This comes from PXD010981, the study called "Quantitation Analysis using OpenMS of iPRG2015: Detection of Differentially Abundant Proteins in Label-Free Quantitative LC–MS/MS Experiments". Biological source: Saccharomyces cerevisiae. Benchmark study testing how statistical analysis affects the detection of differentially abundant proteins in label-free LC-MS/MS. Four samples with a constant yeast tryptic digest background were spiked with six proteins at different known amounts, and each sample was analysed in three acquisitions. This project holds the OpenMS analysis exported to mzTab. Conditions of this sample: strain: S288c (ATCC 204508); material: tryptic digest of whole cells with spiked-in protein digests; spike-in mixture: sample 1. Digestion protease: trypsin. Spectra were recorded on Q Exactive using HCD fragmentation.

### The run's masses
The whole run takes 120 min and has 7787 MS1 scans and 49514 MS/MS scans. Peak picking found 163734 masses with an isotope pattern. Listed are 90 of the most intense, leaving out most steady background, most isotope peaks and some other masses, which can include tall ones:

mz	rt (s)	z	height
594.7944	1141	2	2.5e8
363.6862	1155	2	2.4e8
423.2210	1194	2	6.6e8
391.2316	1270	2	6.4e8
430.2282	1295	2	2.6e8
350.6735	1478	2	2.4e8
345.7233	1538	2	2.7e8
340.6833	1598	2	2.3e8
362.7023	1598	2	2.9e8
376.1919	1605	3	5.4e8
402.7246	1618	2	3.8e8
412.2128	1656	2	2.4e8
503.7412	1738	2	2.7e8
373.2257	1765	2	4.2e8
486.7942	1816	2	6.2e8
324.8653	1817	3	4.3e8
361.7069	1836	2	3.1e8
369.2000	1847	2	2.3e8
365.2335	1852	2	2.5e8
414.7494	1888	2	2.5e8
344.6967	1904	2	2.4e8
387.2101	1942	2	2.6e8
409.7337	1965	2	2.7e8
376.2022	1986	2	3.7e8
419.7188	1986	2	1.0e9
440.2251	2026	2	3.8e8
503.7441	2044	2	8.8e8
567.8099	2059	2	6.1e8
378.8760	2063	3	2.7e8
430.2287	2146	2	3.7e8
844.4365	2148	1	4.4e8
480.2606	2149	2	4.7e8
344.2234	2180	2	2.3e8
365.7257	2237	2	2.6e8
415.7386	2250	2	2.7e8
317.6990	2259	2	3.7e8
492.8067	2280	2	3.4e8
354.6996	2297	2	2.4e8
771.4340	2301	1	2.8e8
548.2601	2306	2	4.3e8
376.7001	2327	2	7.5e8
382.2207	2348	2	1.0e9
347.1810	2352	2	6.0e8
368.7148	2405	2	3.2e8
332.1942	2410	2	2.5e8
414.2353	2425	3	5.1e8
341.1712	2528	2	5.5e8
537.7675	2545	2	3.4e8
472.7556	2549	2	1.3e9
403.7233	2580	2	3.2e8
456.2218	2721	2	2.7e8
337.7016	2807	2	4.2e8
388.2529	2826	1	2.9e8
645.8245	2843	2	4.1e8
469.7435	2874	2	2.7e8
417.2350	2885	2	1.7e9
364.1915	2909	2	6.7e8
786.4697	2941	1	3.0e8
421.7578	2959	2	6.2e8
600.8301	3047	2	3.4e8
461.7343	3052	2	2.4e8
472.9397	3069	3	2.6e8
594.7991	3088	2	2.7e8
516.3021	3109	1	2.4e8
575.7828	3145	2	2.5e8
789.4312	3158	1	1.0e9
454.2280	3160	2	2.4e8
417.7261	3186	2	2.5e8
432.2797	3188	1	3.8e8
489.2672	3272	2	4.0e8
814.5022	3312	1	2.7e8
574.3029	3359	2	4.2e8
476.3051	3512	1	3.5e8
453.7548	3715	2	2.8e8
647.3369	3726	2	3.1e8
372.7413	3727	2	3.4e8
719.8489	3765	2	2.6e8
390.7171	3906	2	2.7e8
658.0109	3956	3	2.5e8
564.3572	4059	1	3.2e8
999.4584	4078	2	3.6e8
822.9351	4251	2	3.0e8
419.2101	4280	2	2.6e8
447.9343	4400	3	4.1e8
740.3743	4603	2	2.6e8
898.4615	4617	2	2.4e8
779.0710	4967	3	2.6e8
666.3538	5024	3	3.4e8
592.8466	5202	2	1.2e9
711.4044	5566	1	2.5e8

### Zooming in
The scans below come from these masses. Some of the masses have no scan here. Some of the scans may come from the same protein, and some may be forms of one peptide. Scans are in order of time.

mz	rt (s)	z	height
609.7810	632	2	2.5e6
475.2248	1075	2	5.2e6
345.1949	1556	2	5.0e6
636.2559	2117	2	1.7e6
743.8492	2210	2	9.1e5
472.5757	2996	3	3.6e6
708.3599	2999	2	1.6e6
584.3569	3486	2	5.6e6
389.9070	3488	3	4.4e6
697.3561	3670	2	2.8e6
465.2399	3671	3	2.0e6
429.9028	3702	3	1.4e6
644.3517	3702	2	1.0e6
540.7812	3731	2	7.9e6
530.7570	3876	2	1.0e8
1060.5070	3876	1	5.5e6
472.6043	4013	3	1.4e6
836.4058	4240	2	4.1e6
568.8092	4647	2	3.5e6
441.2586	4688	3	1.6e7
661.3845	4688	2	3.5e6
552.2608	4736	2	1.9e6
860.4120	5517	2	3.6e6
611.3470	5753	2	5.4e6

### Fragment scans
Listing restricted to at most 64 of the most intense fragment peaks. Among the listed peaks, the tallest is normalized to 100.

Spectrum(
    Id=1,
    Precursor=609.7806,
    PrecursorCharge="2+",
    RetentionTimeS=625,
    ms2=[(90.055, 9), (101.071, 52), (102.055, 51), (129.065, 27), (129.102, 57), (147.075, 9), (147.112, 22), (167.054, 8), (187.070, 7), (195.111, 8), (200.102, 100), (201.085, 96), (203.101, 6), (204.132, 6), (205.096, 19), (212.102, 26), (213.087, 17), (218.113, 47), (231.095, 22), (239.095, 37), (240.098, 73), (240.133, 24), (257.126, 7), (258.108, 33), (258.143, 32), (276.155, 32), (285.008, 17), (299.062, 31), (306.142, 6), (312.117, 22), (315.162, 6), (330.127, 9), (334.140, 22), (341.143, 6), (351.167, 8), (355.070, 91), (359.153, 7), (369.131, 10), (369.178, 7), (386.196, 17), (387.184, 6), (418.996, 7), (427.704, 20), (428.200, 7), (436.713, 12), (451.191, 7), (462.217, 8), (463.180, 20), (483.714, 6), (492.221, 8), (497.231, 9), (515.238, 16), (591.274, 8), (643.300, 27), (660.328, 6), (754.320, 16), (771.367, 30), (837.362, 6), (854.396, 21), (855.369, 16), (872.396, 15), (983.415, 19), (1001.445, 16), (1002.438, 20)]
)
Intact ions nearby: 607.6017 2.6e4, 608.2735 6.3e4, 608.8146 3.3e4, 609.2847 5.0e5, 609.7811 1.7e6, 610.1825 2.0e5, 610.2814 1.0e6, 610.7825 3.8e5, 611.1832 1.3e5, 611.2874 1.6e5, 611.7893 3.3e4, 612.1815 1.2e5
Peak assignments:
- 200.10: y2-H2O+
- 201.09: y2-NH3+
- 101.07: immonium Q
- 102.06: immonium E
- 218.11: y2+
- 258.14: b2+
- 771.37: b6+
- 643.30: b5+
- 240.13: b2-H2O+
- 854.40: b7-H2O+
- 427.70: b7-H2O++
- 386.20: b3+
- 1001.45: b8+
- 855.37: b7-NH3+
- 754.32: b6-NH3+
- 515.24: b4+
- 872.40: b7+
- 436.71: b7++
- 497.23: b4-H2O+
- 330.13: y3-NH3+
- 90.06: y1+
- 492.22: b8-H2O++
- 428.20: b7-NH3++
- 369.18: b3-NH3+
- 359.15: QTE internal
- 341.14: QTE-H2O internal
Top candidate: KEQEQQTEQA (0.99)
Protein: Polyadenylate-binding protein, cytoplasmic and nuclear (PAB1, P04147)

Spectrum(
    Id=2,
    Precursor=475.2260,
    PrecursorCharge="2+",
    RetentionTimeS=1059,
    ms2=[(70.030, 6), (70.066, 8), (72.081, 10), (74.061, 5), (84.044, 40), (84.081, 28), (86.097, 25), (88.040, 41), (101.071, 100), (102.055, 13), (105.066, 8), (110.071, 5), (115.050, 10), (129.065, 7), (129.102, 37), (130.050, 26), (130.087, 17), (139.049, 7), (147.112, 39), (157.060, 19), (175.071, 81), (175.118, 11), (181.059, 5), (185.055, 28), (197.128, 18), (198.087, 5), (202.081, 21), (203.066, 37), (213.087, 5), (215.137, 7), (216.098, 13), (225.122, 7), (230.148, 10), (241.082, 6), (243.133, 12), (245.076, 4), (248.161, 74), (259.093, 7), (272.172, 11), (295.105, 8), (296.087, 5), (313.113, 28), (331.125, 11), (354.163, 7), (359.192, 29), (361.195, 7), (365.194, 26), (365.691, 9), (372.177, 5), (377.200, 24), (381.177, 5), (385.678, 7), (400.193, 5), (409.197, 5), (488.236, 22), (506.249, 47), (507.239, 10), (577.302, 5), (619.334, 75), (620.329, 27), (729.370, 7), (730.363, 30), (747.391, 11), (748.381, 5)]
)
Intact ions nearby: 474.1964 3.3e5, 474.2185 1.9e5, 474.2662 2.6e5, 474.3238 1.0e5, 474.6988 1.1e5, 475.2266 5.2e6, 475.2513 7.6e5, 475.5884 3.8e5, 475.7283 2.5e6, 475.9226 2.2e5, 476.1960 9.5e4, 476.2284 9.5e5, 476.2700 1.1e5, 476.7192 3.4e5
Peak assignments:
- 101.07: immonium Q
- 175.07: a2+
- 619.33: y5+
- 248.16: y2+
- 506.25: y4+
- 88.04: a1+
- 84.04: immonium E-H2O
- 147.11: y1+
- 129.10: y1-H2O+
- 203.07: b2+
- 730.36: y6-NH3+
- 359.19: y3-H2O+
- 313.11: b3-H2O+
- 84.08: immonium K-NH3
- 185.06: b2-H2O+
- 365.19: y6-H2O++
- 86.10: immonium L/I
- 377.20: y3+
- 488.24: y4-H2O+
- 130.09: y1-NH3+
- 216.10: SQ internal
- 102.06: immonium E
- 243.13: LE internal
- 331.13: b3+
- 747.39: y6+
- 230.15: y2-H2O+
- 365.69: y6-NH3++
- 215.14: LE-CO internal
- 259.09: EE internal
- 225.12: LE-H2O internal
- 729.37: y6-H2O+
- 241.08: EE-H2O internal
- 372.18: LEE internal
- 198.09: SQ-H2O internal
- 409.20: y7-NH3++
- 74.06: immonium T
Top candidate: DSQLEETK (0.99)
Protein: Polyadenylate-binding protein, cytoplasmic and nuclear (PAB1, P04147)

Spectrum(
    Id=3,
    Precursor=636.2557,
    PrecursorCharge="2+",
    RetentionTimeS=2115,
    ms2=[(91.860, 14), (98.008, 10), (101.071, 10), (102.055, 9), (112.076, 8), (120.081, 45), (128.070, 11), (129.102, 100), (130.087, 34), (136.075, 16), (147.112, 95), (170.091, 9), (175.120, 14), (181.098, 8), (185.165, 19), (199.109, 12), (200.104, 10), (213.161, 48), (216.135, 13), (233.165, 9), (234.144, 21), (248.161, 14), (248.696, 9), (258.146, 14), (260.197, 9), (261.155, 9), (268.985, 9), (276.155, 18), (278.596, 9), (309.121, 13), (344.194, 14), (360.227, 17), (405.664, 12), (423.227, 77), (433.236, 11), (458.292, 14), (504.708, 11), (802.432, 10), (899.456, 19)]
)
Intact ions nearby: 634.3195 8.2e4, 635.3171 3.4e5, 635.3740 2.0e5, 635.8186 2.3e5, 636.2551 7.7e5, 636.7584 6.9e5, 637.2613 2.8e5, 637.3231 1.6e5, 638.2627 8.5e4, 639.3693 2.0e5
Peak assignments: nothing assigned
Top candidate: no reliable match

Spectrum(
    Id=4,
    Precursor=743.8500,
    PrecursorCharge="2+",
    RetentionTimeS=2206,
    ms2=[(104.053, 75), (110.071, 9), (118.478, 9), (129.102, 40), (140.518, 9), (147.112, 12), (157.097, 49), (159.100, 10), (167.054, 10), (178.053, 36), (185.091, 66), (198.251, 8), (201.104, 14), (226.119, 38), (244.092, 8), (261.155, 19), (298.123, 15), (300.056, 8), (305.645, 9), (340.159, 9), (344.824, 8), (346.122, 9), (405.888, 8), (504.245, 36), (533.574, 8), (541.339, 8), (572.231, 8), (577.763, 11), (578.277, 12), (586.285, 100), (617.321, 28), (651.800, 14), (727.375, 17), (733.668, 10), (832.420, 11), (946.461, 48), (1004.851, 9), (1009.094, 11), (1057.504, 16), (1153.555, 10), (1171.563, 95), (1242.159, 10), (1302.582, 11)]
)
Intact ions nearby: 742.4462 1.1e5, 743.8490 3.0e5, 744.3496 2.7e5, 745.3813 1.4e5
Peak assignments:
- 586.29: y11++
- 1171.56: y11+
- 104.05: immonium M
- 185.09: b2+
- 157.10: a2+
- 946.46: y9+
- 129.10: y1-H2O+
- 226.12: PQ internal
- 504.25: y5+
- 617.32: y6+
- 261.16: y2+
- 1057.50: y10-NH3+
- 298.12: b3-H2O+
- 651.80: y12++
- 147.11: y1+
- 832.42: y8+
- 1153.56: y11-H2O+
- 340.16: PQN internal
- 244.09: EN internal
Top candidate: SPMPQNNTLGGENK (0.99)
Protein: Bud neck protein 5 (BNI5, P53890)

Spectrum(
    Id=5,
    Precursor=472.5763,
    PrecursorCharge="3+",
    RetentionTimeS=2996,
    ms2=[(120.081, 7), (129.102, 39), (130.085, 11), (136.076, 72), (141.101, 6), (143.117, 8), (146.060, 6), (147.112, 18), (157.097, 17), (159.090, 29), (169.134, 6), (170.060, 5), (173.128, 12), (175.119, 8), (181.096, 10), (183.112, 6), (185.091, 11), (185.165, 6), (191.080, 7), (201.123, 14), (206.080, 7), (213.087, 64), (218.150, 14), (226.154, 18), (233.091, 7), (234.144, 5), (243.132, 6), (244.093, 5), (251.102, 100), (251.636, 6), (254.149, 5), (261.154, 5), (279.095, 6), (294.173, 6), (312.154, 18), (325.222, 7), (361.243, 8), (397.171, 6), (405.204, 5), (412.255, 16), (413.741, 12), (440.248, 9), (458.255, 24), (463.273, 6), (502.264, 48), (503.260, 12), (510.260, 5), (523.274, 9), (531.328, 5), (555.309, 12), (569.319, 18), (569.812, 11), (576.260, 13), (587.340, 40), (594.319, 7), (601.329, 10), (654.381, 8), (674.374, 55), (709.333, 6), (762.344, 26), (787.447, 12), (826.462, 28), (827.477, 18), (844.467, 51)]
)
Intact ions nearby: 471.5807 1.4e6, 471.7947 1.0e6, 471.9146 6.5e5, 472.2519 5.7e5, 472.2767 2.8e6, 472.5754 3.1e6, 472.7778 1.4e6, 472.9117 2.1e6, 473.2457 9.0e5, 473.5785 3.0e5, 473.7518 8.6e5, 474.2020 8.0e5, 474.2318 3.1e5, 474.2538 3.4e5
Peak assignments:
- 251.10: a2+
- 136.08: immonium Y
- 502.26: y5+
- 129.10: y1-H2O+
- 826.46: y8+
- 147.11: y1+
- 569.32: y11++
- 312.15: PDV internal
- 413.74: y8++
- 130.09: y1-NH3+
- 601.33: y6+
- 440.25: DVPK internal
- 325.22: VPK internal
- 251.64: y5++
- 463.27: y9++
- 279.10: b2+
- 405.20: y4+
- 234.14: y2+
- 254.15: VPG internal
Top candidate: DYPDVPKVPGNSK (0.98)
Protein: Phosphatidylinositol transfer protein PDR16 (PDR16, P53860)

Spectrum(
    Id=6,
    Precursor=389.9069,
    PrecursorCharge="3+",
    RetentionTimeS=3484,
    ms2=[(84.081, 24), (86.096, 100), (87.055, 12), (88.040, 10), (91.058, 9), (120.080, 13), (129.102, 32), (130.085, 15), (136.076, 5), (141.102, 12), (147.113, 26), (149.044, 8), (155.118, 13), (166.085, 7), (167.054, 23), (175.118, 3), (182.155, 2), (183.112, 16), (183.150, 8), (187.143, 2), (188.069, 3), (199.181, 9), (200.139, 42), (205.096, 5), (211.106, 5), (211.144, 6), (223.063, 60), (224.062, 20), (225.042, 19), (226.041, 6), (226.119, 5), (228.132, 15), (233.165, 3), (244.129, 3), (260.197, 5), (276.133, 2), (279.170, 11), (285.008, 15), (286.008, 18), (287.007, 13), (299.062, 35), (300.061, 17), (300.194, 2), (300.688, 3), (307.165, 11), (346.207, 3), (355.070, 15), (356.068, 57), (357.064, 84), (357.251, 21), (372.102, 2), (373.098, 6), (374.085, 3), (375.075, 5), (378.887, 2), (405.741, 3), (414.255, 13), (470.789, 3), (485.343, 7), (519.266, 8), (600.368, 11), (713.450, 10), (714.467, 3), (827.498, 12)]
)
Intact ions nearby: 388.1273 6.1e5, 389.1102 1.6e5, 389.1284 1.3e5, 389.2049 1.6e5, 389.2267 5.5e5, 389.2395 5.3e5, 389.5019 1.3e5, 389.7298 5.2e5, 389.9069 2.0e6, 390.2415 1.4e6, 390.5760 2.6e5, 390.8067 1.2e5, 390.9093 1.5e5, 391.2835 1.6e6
Peak assignments:
- 86.10: immonium L/I
- 200.14: a2+
- 129.10: y1-H2O+
- 147.11: y1+
- 84.08: immonium K-NH3
- 357.25: y3+
- 228.13: b2+
- 130.09: y1-NH3+
- 414.26: y7++
- 87.06: a1+
- 827.50: y7+
- 600.37: y5+
- 713.45: y6+
- 88.04: immonium D
- 485.34: y4+
- 260.20: y2+
- 211.11: b2-NH3+
- 470.79: y8++
- 405.74: y7-NH3++
- 300.69: y5++
Top candidate: NLINIDKPIK (0.99)
Protein: Phosphatidylinositol transfer protein PDR16 (PDR16, P53860)

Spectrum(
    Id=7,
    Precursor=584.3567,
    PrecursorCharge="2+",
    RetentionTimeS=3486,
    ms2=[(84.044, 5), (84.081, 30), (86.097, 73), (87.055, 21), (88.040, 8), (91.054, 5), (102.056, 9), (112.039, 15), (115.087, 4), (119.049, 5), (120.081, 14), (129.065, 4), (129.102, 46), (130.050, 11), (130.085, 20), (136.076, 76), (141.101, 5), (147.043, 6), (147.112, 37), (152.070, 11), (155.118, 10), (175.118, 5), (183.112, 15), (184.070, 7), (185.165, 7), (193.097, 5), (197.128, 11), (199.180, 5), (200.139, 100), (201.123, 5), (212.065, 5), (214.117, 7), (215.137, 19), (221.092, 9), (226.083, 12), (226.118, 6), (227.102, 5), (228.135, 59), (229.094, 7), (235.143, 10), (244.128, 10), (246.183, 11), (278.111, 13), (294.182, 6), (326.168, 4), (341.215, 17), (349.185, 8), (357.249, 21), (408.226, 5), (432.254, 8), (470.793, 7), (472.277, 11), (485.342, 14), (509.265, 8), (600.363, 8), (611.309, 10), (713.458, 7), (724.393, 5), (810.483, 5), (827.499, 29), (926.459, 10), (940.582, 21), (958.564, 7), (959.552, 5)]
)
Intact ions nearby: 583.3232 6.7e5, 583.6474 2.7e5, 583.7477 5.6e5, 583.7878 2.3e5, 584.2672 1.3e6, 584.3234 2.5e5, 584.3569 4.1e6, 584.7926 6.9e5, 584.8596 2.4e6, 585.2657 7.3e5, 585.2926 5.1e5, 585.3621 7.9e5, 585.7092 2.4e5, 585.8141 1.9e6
Same neutral mass as scan 6, at another charge and at about the same time. Shared peaks include scan 6's b2+, y1+, y3+, y4+, y5+, y6+, y7+ and y8++.
Peak assignments:
- 200.14: a2+
- 86.10: immonium L/I
- 228.14: b2+
- 129.10: y1-H2O+
- 147.11: y1+
- 84.08: immonium K-NH3
- 827.50: y7+
- 940.58: y8+
- 87.06: a1+
- 357.25: y3+
- 130.09: y1-NH3+
- 341.22: b3+
- 485.34: y4+
- 244.13: DK internal
- 88.04: immonium D
- 600.36: y5+
- 713.46: y6+
- 470.79: y8++
- 810.48: y7-NH3+
Top candidate: NLINIDKPIK (0.99)
Protein: Phosphatidylinositol transfer protein PDR16 (PDR16, P53860)

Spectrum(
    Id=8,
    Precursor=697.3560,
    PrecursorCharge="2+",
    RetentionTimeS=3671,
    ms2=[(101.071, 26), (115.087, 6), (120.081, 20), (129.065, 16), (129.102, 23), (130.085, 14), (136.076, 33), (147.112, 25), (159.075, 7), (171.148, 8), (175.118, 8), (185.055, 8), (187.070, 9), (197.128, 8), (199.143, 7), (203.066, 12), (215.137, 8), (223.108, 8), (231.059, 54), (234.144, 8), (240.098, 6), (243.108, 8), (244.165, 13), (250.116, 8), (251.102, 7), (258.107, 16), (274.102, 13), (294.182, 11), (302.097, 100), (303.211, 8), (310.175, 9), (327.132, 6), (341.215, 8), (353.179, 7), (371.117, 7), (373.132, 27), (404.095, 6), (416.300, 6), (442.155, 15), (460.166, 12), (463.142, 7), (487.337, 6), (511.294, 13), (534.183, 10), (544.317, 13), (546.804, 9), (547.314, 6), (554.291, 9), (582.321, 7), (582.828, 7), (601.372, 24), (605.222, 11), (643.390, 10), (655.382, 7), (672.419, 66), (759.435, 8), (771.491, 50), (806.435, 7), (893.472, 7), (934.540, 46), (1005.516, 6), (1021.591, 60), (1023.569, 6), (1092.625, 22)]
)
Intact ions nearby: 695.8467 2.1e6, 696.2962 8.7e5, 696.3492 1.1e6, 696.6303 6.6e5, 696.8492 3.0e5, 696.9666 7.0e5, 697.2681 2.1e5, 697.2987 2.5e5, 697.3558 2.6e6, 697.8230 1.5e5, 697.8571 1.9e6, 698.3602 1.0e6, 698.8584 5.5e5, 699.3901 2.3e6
Peak assignments:
- 302.10: b3+
- 672.42: y6+
- 1021.59: y9+
- 231.06: b2+
- 771.49: y7+
- 934.54: y8+
- 136.08: immonium Y
- 373.13: b4+
- 147.11: y1+
- 601.37: y5+
- 129.10: y1-H2O+
- 1092.63: y10+
- 258.11: DAA internal
- 442.16: b5-H2O+
- 130.09: y1-NH3+
- 511.29: y9++
- 274.10: a3+
- 460.17: b5+
- 203.07: a2+
- 605.22: b6-H2O+
- 546.80: y10++
- 187.07: DA internal
- 303.21: y2+
- 223.11: SY-CO internal
- 251.10: SY internal
- 655.38: y6-NH3+
- 159.08: AS internal
- 582.83: y11++ 13C
- 582.32: y11++
- 416.30: y3+
- 487.34: y4+
Top candidate: DDAASYVANAIRK (0.99)
Protein: N-terminal acetyltransferase A complex subunit NAT1 (NAT1, P12945)

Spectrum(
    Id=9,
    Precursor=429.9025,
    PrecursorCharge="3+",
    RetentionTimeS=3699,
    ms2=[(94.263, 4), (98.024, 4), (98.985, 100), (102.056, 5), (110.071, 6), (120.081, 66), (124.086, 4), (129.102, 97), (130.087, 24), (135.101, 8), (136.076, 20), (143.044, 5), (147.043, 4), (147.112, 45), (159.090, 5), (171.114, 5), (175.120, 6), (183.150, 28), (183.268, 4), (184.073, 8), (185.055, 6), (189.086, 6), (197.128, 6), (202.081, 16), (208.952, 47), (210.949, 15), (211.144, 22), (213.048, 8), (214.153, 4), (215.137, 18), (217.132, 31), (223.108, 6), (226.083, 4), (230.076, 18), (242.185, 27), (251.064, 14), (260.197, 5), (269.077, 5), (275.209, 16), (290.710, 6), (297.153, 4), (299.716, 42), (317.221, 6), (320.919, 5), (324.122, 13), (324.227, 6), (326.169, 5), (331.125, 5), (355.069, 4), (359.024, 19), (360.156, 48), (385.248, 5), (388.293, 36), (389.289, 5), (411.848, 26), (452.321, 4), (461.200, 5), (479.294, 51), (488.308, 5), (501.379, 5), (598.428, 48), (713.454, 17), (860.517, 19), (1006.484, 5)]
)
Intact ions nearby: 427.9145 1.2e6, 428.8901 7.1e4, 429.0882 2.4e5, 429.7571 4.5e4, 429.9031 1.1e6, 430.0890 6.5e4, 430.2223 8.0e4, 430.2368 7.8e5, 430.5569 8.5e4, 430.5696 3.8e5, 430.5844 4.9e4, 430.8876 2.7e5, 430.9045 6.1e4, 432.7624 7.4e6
Peak assignments:
- 129.10: y1-H2O+
- 120.08: immonium F
- 479.29: y8++
- 360.16: PFD internal
- 598.43: y5+
- 147.11: y1+
- 299.72: y5++
- 388.29: y3+
- 130.09: y1-NH3+
- 860.52: y7+
- 230.08: b2+
- 713.45: y6+
- 275.21: y2+
- 202.08: a2+
- 213.05: b2-NH3+
- 324.23: PIL internal
- 326.17: DPI internal
- 331.13: b3+
- 461.20: DTPF internal
- 501.38: y4+
- 452.32: PILK internal
Top candidate: NDTPFDPILKK (0.99)
Protein: N-terminal acetyltransferase A complex subunit NAT1 (NAT1, P12945)

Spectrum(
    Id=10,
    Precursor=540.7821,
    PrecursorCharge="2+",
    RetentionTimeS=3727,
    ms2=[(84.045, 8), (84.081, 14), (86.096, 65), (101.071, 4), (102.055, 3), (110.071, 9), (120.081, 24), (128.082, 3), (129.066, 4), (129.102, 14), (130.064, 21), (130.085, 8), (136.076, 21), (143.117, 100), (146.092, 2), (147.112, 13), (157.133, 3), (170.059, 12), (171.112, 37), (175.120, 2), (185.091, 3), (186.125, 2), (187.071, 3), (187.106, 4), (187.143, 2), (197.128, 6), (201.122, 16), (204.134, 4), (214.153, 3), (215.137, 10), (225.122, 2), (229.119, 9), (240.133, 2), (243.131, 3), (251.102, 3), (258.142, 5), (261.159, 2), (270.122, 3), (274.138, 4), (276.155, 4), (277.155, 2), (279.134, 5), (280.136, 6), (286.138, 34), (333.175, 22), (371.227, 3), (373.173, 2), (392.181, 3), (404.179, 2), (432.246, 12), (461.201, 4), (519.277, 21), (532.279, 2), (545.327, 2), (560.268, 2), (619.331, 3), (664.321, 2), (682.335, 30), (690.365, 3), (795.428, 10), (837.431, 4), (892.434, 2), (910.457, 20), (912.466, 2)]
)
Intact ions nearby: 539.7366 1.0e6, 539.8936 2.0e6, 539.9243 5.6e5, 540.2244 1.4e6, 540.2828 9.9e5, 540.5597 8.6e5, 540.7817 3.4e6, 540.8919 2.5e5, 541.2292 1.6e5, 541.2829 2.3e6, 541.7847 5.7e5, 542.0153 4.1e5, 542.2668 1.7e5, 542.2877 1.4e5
Peak assignments:
- 143.12: a2+
- 86.10: immonium L/I
- 171.11: b2+
- 286.14: b3+
- 682.34: y6+
- 333.18: y3+
- 136.08: immonium Y
- 519.28: y5+
- 910.46: y8+
- 201.12: LD-CO internal
- 129.10: y1-H2O+
- 84.08: immonium K-NH3
- 147.11: y1+
- 432.25: y4+
- 795.43: y7+
- 229.12: LD internal
- 130.09: y1-NH3+
- 84.05: immonium E-H2O
- 258.14: a3+
- 187.11: SV internal
- 276.16: y2+
- 102.06: immonium E
- 187.07: GE internal
- 251.10: YS internal
- 392.18: DLY internal
- 664.32: y6-H2O+
- 373.17: SVGE internal
- 277.16: LY internal
- 892.43: y8-H2O+
Top candidate: GLDLYSVGEK (0.99)
Protein: N-terminal acetyltransferase A complex subunit NAT1 (NAT1, P12945)

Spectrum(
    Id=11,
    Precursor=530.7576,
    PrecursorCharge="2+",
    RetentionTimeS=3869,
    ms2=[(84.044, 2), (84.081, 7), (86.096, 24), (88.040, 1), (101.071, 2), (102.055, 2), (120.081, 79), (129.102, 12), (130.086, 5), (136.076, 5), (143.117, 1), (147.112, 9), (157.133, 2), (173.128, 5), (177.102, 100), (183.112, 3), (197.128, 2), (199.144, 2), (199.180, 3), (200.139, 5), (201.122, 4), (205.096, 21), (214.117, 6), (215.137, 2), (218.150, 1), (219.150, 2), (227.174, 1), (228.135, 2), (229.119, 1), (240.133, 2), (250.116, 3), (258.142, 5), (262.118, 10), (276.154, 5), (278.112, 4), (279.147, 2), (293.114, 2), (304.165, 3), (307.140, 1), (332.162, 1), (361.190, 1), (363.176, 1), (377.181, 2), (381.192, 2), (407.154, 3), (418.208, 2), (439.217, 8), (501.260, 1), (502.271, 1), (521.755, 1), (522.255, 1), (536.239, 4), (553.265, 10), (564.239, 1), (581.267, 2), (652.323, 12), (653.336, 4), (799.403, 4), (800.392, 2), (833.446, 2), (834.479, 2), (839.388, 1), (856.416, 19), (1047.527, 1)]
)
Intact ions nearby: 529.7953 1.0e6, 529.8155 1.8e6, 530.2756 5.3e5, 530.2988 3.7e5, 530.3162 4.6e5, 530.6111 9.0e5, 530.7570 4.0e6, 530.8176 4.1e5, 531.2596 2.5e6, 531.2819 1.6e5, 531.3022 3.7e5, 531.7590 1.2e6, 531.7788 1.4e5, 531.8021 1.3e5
Peak assignments:
- 177.10: a2+
- 120.08: immonium F
- 205.10: b2+
- 856.42: y7+
- 129.10: y1-H2O+
- 652.32: y5+
- 553.27: y4+
- 262.12: b3+
- 147.11: y1+
- 439.22: y3+
- 84.08: immonium K-NH3
- 214.12: VN internal
- 130.09: y1-NH3+
- 136.08: immonium Y
- 276.15: y2+
- 258.14: y2-H2O+
- 278.11: NY internal
- 250.12: NY-CO internal
- 407.15: NYE internal
- 304.17: GFV internal
- 102.06: immonium E
- 377.18: VNY internal
- 84.04: immonium E-H2O
- 293.11: YE internal
- 418.21: GFVN internal
- 522.26: prec-H2O++ 13C
- 521.76: prec-H2O++
- 839.39: y7-NH3+
Top candidate: GFGFVNYEK (0.99)
Protein: Polyadenylate-binding protein, cytoplasmic and nuclear (PAB1, P04147)

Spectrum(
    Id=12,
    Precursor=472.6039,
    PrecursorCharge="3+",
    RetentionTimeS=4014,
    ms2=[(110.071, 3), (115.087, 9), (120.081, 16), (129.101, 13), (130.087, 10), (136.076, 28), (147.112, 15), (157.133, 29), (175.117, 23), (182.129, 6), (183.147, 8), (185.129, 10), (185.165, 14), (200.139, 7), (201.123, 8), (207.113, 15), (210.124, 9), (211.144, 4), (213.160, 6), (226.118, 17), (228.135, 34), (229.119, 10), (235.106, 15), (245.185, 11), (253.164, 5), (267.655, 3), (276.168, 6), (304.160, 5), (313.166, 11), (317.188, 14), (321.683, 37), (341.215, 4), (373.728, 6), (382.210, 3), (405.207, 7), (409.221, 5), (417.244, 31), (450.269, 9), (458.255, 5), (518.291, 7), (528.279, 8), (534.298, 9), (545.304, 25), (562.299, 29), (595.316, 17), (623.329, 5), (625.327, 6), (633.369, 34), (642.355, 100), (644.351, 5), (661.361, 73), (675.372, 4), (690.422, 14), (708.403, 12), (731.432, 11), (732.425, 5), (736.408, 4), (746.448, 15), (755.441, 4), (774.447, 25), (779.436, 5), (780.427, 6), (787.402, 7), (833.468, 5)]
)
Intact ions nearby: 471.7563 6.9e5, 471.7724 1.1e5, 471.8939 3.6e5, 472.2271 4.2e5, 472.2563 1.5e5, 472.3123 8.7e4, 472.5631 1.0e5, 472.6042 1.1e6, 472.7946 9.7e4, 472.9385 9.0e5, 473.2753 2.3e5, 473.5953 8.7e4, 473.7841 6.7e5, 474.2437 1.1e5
Peak assignments:
- 642.36: y5+
- 661.36: b5+
- 321.68: y5++
- 633.37: a5+
- 417.24: y3+
- 562.30: b4+
- 136.08: immonium Y
- 545.30: y4+
- 774.45: b6+
- 175.12: y1+
- 226.12: PQ internal
- 746.45: a6+
- 185.17: VL-CO internal
- 708.40: prec++
- 313.17: y5-NH3++
- 534.30: a4+
- 183.15: LP-CO internal
- 528.28: y4-NH3+
- 625.33: y5-NH3+
- 213.16: VL internal
- 304.16: y2+
- 253.16: b2-NH3+
- 755.44: y6+
- 211.14: LP internal
- 382.21: b3-NH3+
Top candidate: LREYVLPQLER (0.99)
Protein: N-terminal acetyltransferase A complex subunit NAT1 (NAT1, P12945)

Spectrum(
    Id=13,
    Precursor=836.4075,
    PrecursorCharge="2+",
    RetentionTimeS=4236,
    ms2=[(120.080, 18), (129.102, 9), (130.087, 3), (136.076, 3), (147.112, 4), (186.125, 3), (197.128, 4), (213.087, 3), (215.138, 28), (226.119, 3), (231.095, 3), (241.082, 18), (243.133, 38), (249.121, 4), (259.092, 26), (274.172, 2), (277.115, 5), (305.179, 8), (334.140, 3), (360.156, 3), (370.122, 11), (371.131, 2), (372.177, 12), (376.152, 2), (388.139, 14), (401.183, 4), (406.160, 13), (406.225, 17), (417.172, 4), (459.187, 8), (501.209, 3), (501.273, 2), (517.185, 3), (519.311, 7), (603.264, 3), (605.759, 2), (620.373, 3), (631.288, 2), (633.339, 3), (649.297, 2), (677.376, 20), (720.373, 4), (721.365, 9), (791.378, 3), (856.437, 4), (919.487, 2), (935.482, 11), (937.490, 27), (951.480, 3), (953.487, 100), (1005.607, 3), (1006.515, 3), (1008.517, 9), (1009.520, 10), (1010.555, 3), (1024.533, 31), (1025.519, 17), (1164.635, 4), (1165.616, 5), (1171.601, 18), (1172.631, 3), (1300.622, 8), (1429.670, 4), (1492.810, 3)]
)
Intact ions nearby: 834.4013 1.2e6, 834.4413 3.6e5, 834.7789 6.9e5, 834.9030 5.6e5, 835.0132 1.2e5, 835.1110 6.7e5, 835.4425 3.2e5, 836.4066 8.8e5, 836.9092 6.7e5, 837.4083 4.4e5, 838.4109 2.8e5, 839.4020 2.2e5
Peak assignments:
- 953.49: y9+
- 243.13: b2+
- 1024.53: y10+
- 215.14: a2+
- 259.09: EE internal
- 677.38: y7+
- 1171.60: y11+
- 120.08: immonium F
- 241.08: EE-H2O internal
- 406.23: y4+
- 406.16: EEF internal
- 372.18: b3+
- 935.48: y9-H2O+
- 129.10: y1-H2O+
- 1300.62: y12+
- 305.18: y3+
- 519.31: y5+
- 277.12: EF internal
- 249.12: EF-CO internal
- 147.11: y1+
- 1429.67: y13+
- 231.10: EE-CO internal
- 620.37: y6+
- 130.09: y1-NH3+
- 136.08: immonium Y
- 334.14: P(ox)YG internal
- 1006.52: y10-H2O+
Top candidate: LEEEFAP(ox)YGTITSAK (0.50)
Protein: Polyadenylate-binding protein, cytoplasmic and nuclear (PAB1, P04147), if the peptide is right

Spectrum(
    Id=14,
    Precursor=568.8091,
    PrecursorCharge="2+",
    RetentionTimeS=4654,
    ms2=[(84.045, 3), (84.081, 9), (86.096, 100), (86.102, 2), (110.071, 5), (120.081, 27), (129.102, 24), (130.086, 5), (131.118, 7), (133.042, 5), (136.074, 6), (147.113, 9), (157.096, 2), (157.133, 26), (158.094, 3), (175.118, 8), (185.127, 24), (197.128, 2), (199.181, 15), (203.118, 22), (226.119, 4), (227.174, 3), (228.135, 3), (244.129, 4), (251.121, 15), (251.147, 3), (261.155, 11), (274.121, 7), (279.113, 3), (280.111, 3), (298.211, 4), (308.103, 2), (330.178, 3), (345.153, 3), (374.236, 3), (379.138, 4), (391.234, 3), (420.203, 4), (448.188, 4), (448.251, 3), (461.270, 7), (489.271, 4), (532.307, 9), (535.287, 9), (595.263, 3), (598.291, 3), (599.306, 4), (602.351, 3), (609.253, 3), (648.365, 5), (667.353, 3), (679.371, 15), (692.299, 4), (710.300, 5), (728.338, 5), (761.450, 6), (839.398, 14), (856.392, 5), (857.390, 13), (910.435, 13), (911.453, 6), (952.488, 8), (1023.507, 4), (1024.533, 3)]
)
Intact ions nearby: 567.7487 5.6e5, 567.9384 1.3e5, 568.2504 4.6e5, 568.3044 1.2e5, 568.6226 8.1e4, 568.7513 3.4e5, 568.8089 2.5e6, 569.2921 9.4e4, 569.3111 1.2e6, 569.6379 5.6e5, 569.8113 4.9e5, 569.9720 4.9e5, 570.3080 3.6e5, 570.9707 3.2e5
Peak assignments:
- 86.10: immonium L/I
- 120.08: immonium F
- 157.13: a2+
- 185.13: b2+
- 129.10: y1-H2O+
- 679.37: y6+
- 839.40: y7+
- 261.16: y2+
- 84.08: immonium K-NH3
- 147.11: y1+
- 532.31: y5+
- 952.49: y8+
- 274.12: LC(cam) internal
- 461.27: y4+
- 133.04: immonium C(cam)
- 130.09: y1-NH3+
- 379.14: C(cam)FA internal
- 1023.51: y9+
- 420.20: y7++
- 244.13: y2-NH3+
- 298.21: b3+
- 228.14: LN internal
- 280.11: C(cam)F-CO internal
- 374.24: y3+
- 308.10: C(cam)F internal
Top candidate: LALC(cam)FASLNK (0.99)
Protein: N-terminal acetyltransferase A complex subunit NAT1 (NAT1, P12945)

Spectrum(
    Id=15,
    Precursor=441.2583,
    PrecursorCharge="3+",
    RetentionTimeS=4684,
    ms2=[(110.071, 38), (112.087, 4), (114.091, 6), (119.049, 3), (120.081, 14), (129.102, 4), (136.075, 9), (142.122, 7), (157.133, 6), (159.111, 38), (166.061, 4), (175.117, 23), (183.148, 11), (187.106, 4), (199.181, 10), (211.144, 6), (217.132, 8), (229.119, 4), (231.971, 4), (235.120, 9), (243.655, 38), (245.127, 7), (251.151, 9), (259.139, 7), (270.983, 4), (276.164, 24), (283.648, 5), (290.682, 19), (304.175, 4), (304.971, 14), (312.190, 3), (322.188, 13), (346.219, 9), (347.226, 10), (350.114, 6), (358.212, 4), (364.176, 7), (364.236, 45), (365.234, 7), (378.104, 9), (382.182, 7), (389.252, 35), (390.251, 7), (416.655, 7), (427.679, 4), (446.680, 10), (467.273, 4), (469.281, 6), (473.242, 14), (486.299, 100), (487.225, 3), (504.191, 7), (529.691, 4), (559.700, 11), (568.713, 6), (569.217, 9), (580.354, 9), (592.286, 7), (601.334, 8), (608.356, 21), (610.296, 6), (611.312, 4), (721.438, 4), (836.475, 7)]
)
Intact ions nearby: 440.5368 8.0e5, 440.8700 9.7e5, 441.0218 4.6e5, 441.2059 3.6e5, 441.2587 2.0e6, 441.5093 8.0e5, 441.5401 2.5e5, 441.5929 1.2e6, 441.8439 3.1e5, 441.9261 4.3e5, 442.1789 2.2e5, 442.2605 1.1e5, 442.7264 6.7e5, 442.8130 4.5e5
Peak assignments:
- 486.30: y4+
- 364.24: b3+
- 243.66: y4++
- 110.07: immonium H
- 389.25: y3+
- 276.16: y2+
- 175.12: y1+
- 608.36: b5+
- 120.08: immonium F
- 473.24: PFID internal
- 183.15: PL-CO internal
- 199.18: a2+
- 235.12: HP internal
- 251.15: IH internal
- 346.22: b3-H2O+
- 601.33: y5+
- 217.13: PF-CO internal
- 245.13: PF internal
- 836.48: b7+
- 259.14: y2-NH3+
- 469.28: y4-NH3+
- 211.14: PL internal
- 467.27: b8++
- 358.21: PFI internal
- 229.12: ID internal
- 112.09: immonium R-NH3
- 721.44: b6+
- 312.19: PLT internal
Top candidate: LIHPFIDPLTR (0.99)
Protein: Phosphatidylinositol transfer protein PDR16 (PDR16, P53860)

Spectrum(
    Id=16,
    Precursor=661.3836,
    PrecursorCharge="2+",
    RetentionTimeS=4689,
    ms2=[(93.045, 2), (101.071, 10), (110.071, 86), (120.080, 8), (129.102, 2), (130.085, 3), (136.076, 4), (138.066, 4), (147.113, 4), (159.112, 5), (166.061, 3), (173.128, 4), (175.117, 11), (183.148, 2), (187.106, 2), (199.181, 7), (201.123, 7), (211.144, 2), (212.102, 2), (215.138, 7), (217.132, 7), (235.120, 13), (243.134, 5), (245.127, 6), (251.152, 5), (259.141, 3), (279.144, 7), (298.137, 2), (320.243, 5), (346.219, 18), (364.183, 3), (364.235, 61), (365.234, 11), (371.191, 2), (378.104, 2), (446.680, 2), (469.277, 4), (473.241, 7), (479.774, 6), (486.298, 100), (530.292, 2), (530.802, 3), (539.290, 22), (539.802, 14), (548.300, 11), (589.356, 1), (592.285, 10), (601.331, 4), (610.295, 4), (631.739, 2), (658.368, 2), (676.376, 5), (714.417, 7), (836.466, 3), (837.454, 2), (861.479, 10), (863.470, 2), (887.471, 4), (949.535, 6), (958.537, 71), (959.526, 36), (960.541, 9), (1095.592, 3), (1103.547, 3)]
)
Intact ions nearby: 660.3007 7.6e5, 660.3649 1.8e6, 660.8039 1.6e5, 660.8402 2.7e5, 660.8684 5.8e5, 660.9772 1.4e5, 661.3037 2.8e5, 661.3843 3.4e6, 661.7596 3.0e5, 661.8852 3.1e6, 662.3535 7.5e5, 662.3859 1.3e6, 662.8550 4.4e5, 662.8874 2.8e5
Same neutral mass as scan 15, in a different charge state and at about the same time. The peaks in common include scan 15's b3+, b7+, y1+, y4+ and y5+.
Peak assignments:
- 486.30: y4+
- 110.07: immonium H
- 958.54: y8+
- 364.24: b3+
- 539.29: y9-H2O++
- 346.22: b3-H2O+
- 235.12: HP internal
- 548.30: y9++
- 175.12: y1+
- 861.48: y7+
- 120.08: immonium F
- 199.18: a2+
- 473.24: PFID internal
- 215.14: LT internal
- 714.42: y6+
- 217.13: PF-CO internal
- 479.77: y8++
- 245.13: PF internal
- 251.15: IH internal
- 469.28: y4-NH3+
- 601.33: y5+
- 836.47: b7+
- 259.14: y2-NH3+
- 1095.59: y9+
- 183.15: PL-CO internal
- 211.14: PL internal
Top candidate: LIHPFIDPLTR (0.99)
Protein: Phosphatidylinositol transfer protein PDR16 (PDR16, P53860)

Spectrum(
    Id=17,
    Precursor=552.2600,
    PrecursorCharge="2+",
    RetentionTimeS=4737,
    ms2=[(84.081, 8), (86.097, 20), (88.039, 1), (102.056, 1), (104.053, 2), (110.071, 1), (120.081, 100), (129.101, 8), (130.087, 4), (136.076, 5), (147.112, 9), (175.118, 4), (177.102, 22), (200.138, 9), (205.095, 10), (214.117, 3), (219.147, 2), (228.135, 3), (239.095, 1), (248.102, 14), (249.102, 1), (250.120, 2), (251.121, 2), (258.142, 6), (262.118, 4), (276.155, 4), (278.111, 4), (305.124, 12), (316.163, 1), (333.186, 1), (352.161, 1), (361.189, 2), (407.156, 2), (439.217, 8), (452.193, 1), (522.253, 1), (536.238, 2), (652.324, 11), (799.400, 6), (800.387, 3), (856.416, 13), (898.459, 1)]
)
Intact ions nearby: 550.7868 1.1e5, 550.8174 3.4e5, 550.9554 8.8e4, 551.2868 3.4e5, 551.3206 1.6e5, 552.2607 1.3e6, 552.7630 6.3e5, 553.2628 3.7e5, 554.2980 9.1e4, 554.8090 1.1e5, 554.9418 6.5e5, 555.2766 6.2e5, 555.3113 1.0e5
Against scan 11, this peptide measures about 43.00 Da heavier. The peaks in common include scan 11's y1+, y2+, y3+, y5+ and y7+. Moved by the same mass: that scan's b2+ to 248.10, b3+ to 305.12.
Peak assignments:
- 120.08: immonium F
- 177.10: FG-CO internal
- 248.10: b2+
- 856.42: y7+
- 305.12: b3+
- 652.32: y5+
- 205.10: FG internal
- 147.11: y1+
- 439.22: y3+
- 84.08: immonium K-NH3
- 129.10: y1-H2O+
- 799.40: y6+
- 258.14: y2-H2O+
- 136.08: immonium Y
- 276.16: y2+
- 130.09: y1-NH3+
- 278.11: NY internal
- 214.12: VN internal
- 407.16: NYE internal
- 361.19: FVN internal
- 250.12: NY-CO internal
- 536.24: y4-NH3+
- 452.19: b4+
- 102.06: immonium E
Top candidate: (carb)-GFGFVNYEK (0.85)
Protein: Polyadenylate-binding protein, cytoplasmic and nuclear (PAB1, P04147)

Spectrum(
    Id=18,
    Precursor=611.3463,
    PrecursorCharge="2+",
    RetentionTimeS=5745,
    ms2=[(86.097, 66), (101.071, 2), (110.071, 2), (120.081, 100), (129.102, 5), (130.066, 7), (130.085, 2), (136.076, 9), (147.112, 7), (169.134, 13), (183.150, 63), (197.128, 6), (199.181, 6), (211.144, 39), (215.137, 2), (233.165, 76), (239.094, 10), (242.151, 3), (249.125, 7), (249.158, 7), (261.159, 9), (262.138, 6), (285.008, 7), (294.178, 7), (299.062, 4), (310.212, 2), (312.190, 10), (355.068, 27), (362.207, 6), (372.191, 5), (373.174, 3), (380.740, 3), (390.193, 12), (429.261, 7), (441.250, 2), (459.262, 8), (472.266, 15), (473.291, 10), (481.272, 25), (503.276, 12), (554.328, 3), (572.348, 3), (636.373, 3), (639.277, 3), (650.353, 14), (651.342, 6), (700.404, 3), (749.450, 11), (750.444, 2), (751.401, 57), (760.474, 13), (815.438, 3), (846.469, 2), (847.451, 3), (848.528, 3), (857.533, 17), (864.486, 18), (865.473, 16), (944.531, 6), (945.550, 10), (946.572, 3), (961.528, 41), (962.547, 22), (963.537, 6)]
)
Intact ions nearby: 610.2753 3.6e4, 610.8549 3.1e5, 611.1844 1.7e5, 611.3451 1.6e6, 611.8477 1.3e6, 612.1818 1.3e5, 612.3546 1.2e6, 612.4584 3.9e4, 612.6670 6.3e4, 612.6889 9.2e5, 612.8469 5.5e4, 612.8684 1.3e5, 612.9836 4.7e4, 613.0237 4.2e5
Peak assignments:
- 120.08: immonium F
- 233.17: a2+
- 86.10: immonium L/I
- 183.15: IP-CO internal
- 751.40: y6+
- 961.53: y8+
- 211.14: IP internal
- 481.27: y8++
- 864.49: y7+
- 472.27: y8-H2O++
- 650.35: y5+
- 503.28: y4+
- 390.19: y3+
- 312.19: PLT internal
- 261.16: b2+
- 459.26: PLTF internal
- 249.13: TF internal
- 147.11: y1+
- 294.18: PLT-H2O internal
- 362.21: LTF internal
- 197.13: LT-H2O internal
- 262.14: y2+
- 372.19: y3-H2O+
- 129.10: y1-H2O+
- 554.33: b5-H2O+
- 242.15: LQ internal
- 572.35: b5+
- 373.17: y3-NH3+
- 847.45: y7-NH3+
- 700.40: PLTFLQ internal
- 846.47: y7-H2O+
- 130.09: y1-NH3+
- 215.14: LT internal
- 101.07: immonium Q
Top candidate: FIPLTFLQDK (0.99)
Protein: N-terminal acetyltransferase A complex subunit NAT1 (NAT1, P12945)

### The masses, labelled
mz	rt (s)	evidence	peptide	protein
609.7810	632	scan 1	KEQEQQTEQA	PAB1
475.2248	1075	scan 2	DSQLEETK	PAB1
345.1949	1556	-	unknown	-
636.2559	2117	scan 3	unknown	-
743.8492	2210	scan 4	SPMPQNNTLGGENK	BNI5
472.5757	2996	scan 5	DYPDVPKVPGNSK	PDR16
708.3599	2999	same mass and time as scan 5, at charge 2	DYPDVPKVPGNSK	PDR16
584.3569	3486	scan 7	NLINIDKPIK	PDR16
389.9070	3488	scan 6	NLINIDKPIK	PDR16
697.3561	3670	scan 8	DDAASYVANAIRK	NAT1
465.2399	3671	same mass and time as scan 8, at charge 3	DDAASYVANAIRK	NAT1
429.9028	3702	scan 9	NDTPFDPILKK	NAT1
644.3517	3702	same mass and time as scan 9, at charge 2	NDTPFDPILKK	NAT1
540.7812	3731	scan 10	GLDLYSVGEK	NAT1
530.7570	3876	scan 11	GFGFVNYEK	PAB1
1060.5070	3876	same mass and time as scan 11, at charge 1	GFGFVNYEK	PAB1
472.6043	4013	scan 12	LREYVLPQLER	NAT1
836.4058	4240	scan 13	LEEEFAP(ox)YGTITSAK (uncertain)	PAB1, if the peptide is right
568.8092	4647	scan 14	LALC(cam)FASLNK	NAT1
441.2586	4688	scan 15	LIHPFIDPLTR	PDR16
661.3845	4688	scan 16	LIHPFIDPLTR	PDR16
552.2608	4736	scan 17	(carb)-GFGFVNYEK	PAB1
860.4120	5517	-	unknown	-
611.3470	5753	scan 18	FIPLTFLQDK	NAT1

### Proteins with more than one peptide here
- Scans 1, 2, 11 and 17: 3 peptides of Polyadenylate-binding protein, cytoplasmic and nuclear (PAB1, P04147). These scans cover residues 208-215, 260-268 and 568-577 of its 577 residues. Scan 13 may belong here too.
- Scans 5, 6, 7, 15 and 16: 3 peptides of Phosphatidylinositol transfer protein PDR16 (PDR16, P53860). These scans cover residues 17-26, 203-215 and 255-265 of its 351 residues.
- Scans 8, 9, 10, 12, 14 and 18: 6 peptides of N-terminal acetyltransferase A complex subunit NAT1 (NAT1, P12945). These scans cover residues 61-83, 313-322, 329-339, 727-736 and 761-771 of its 854 residues.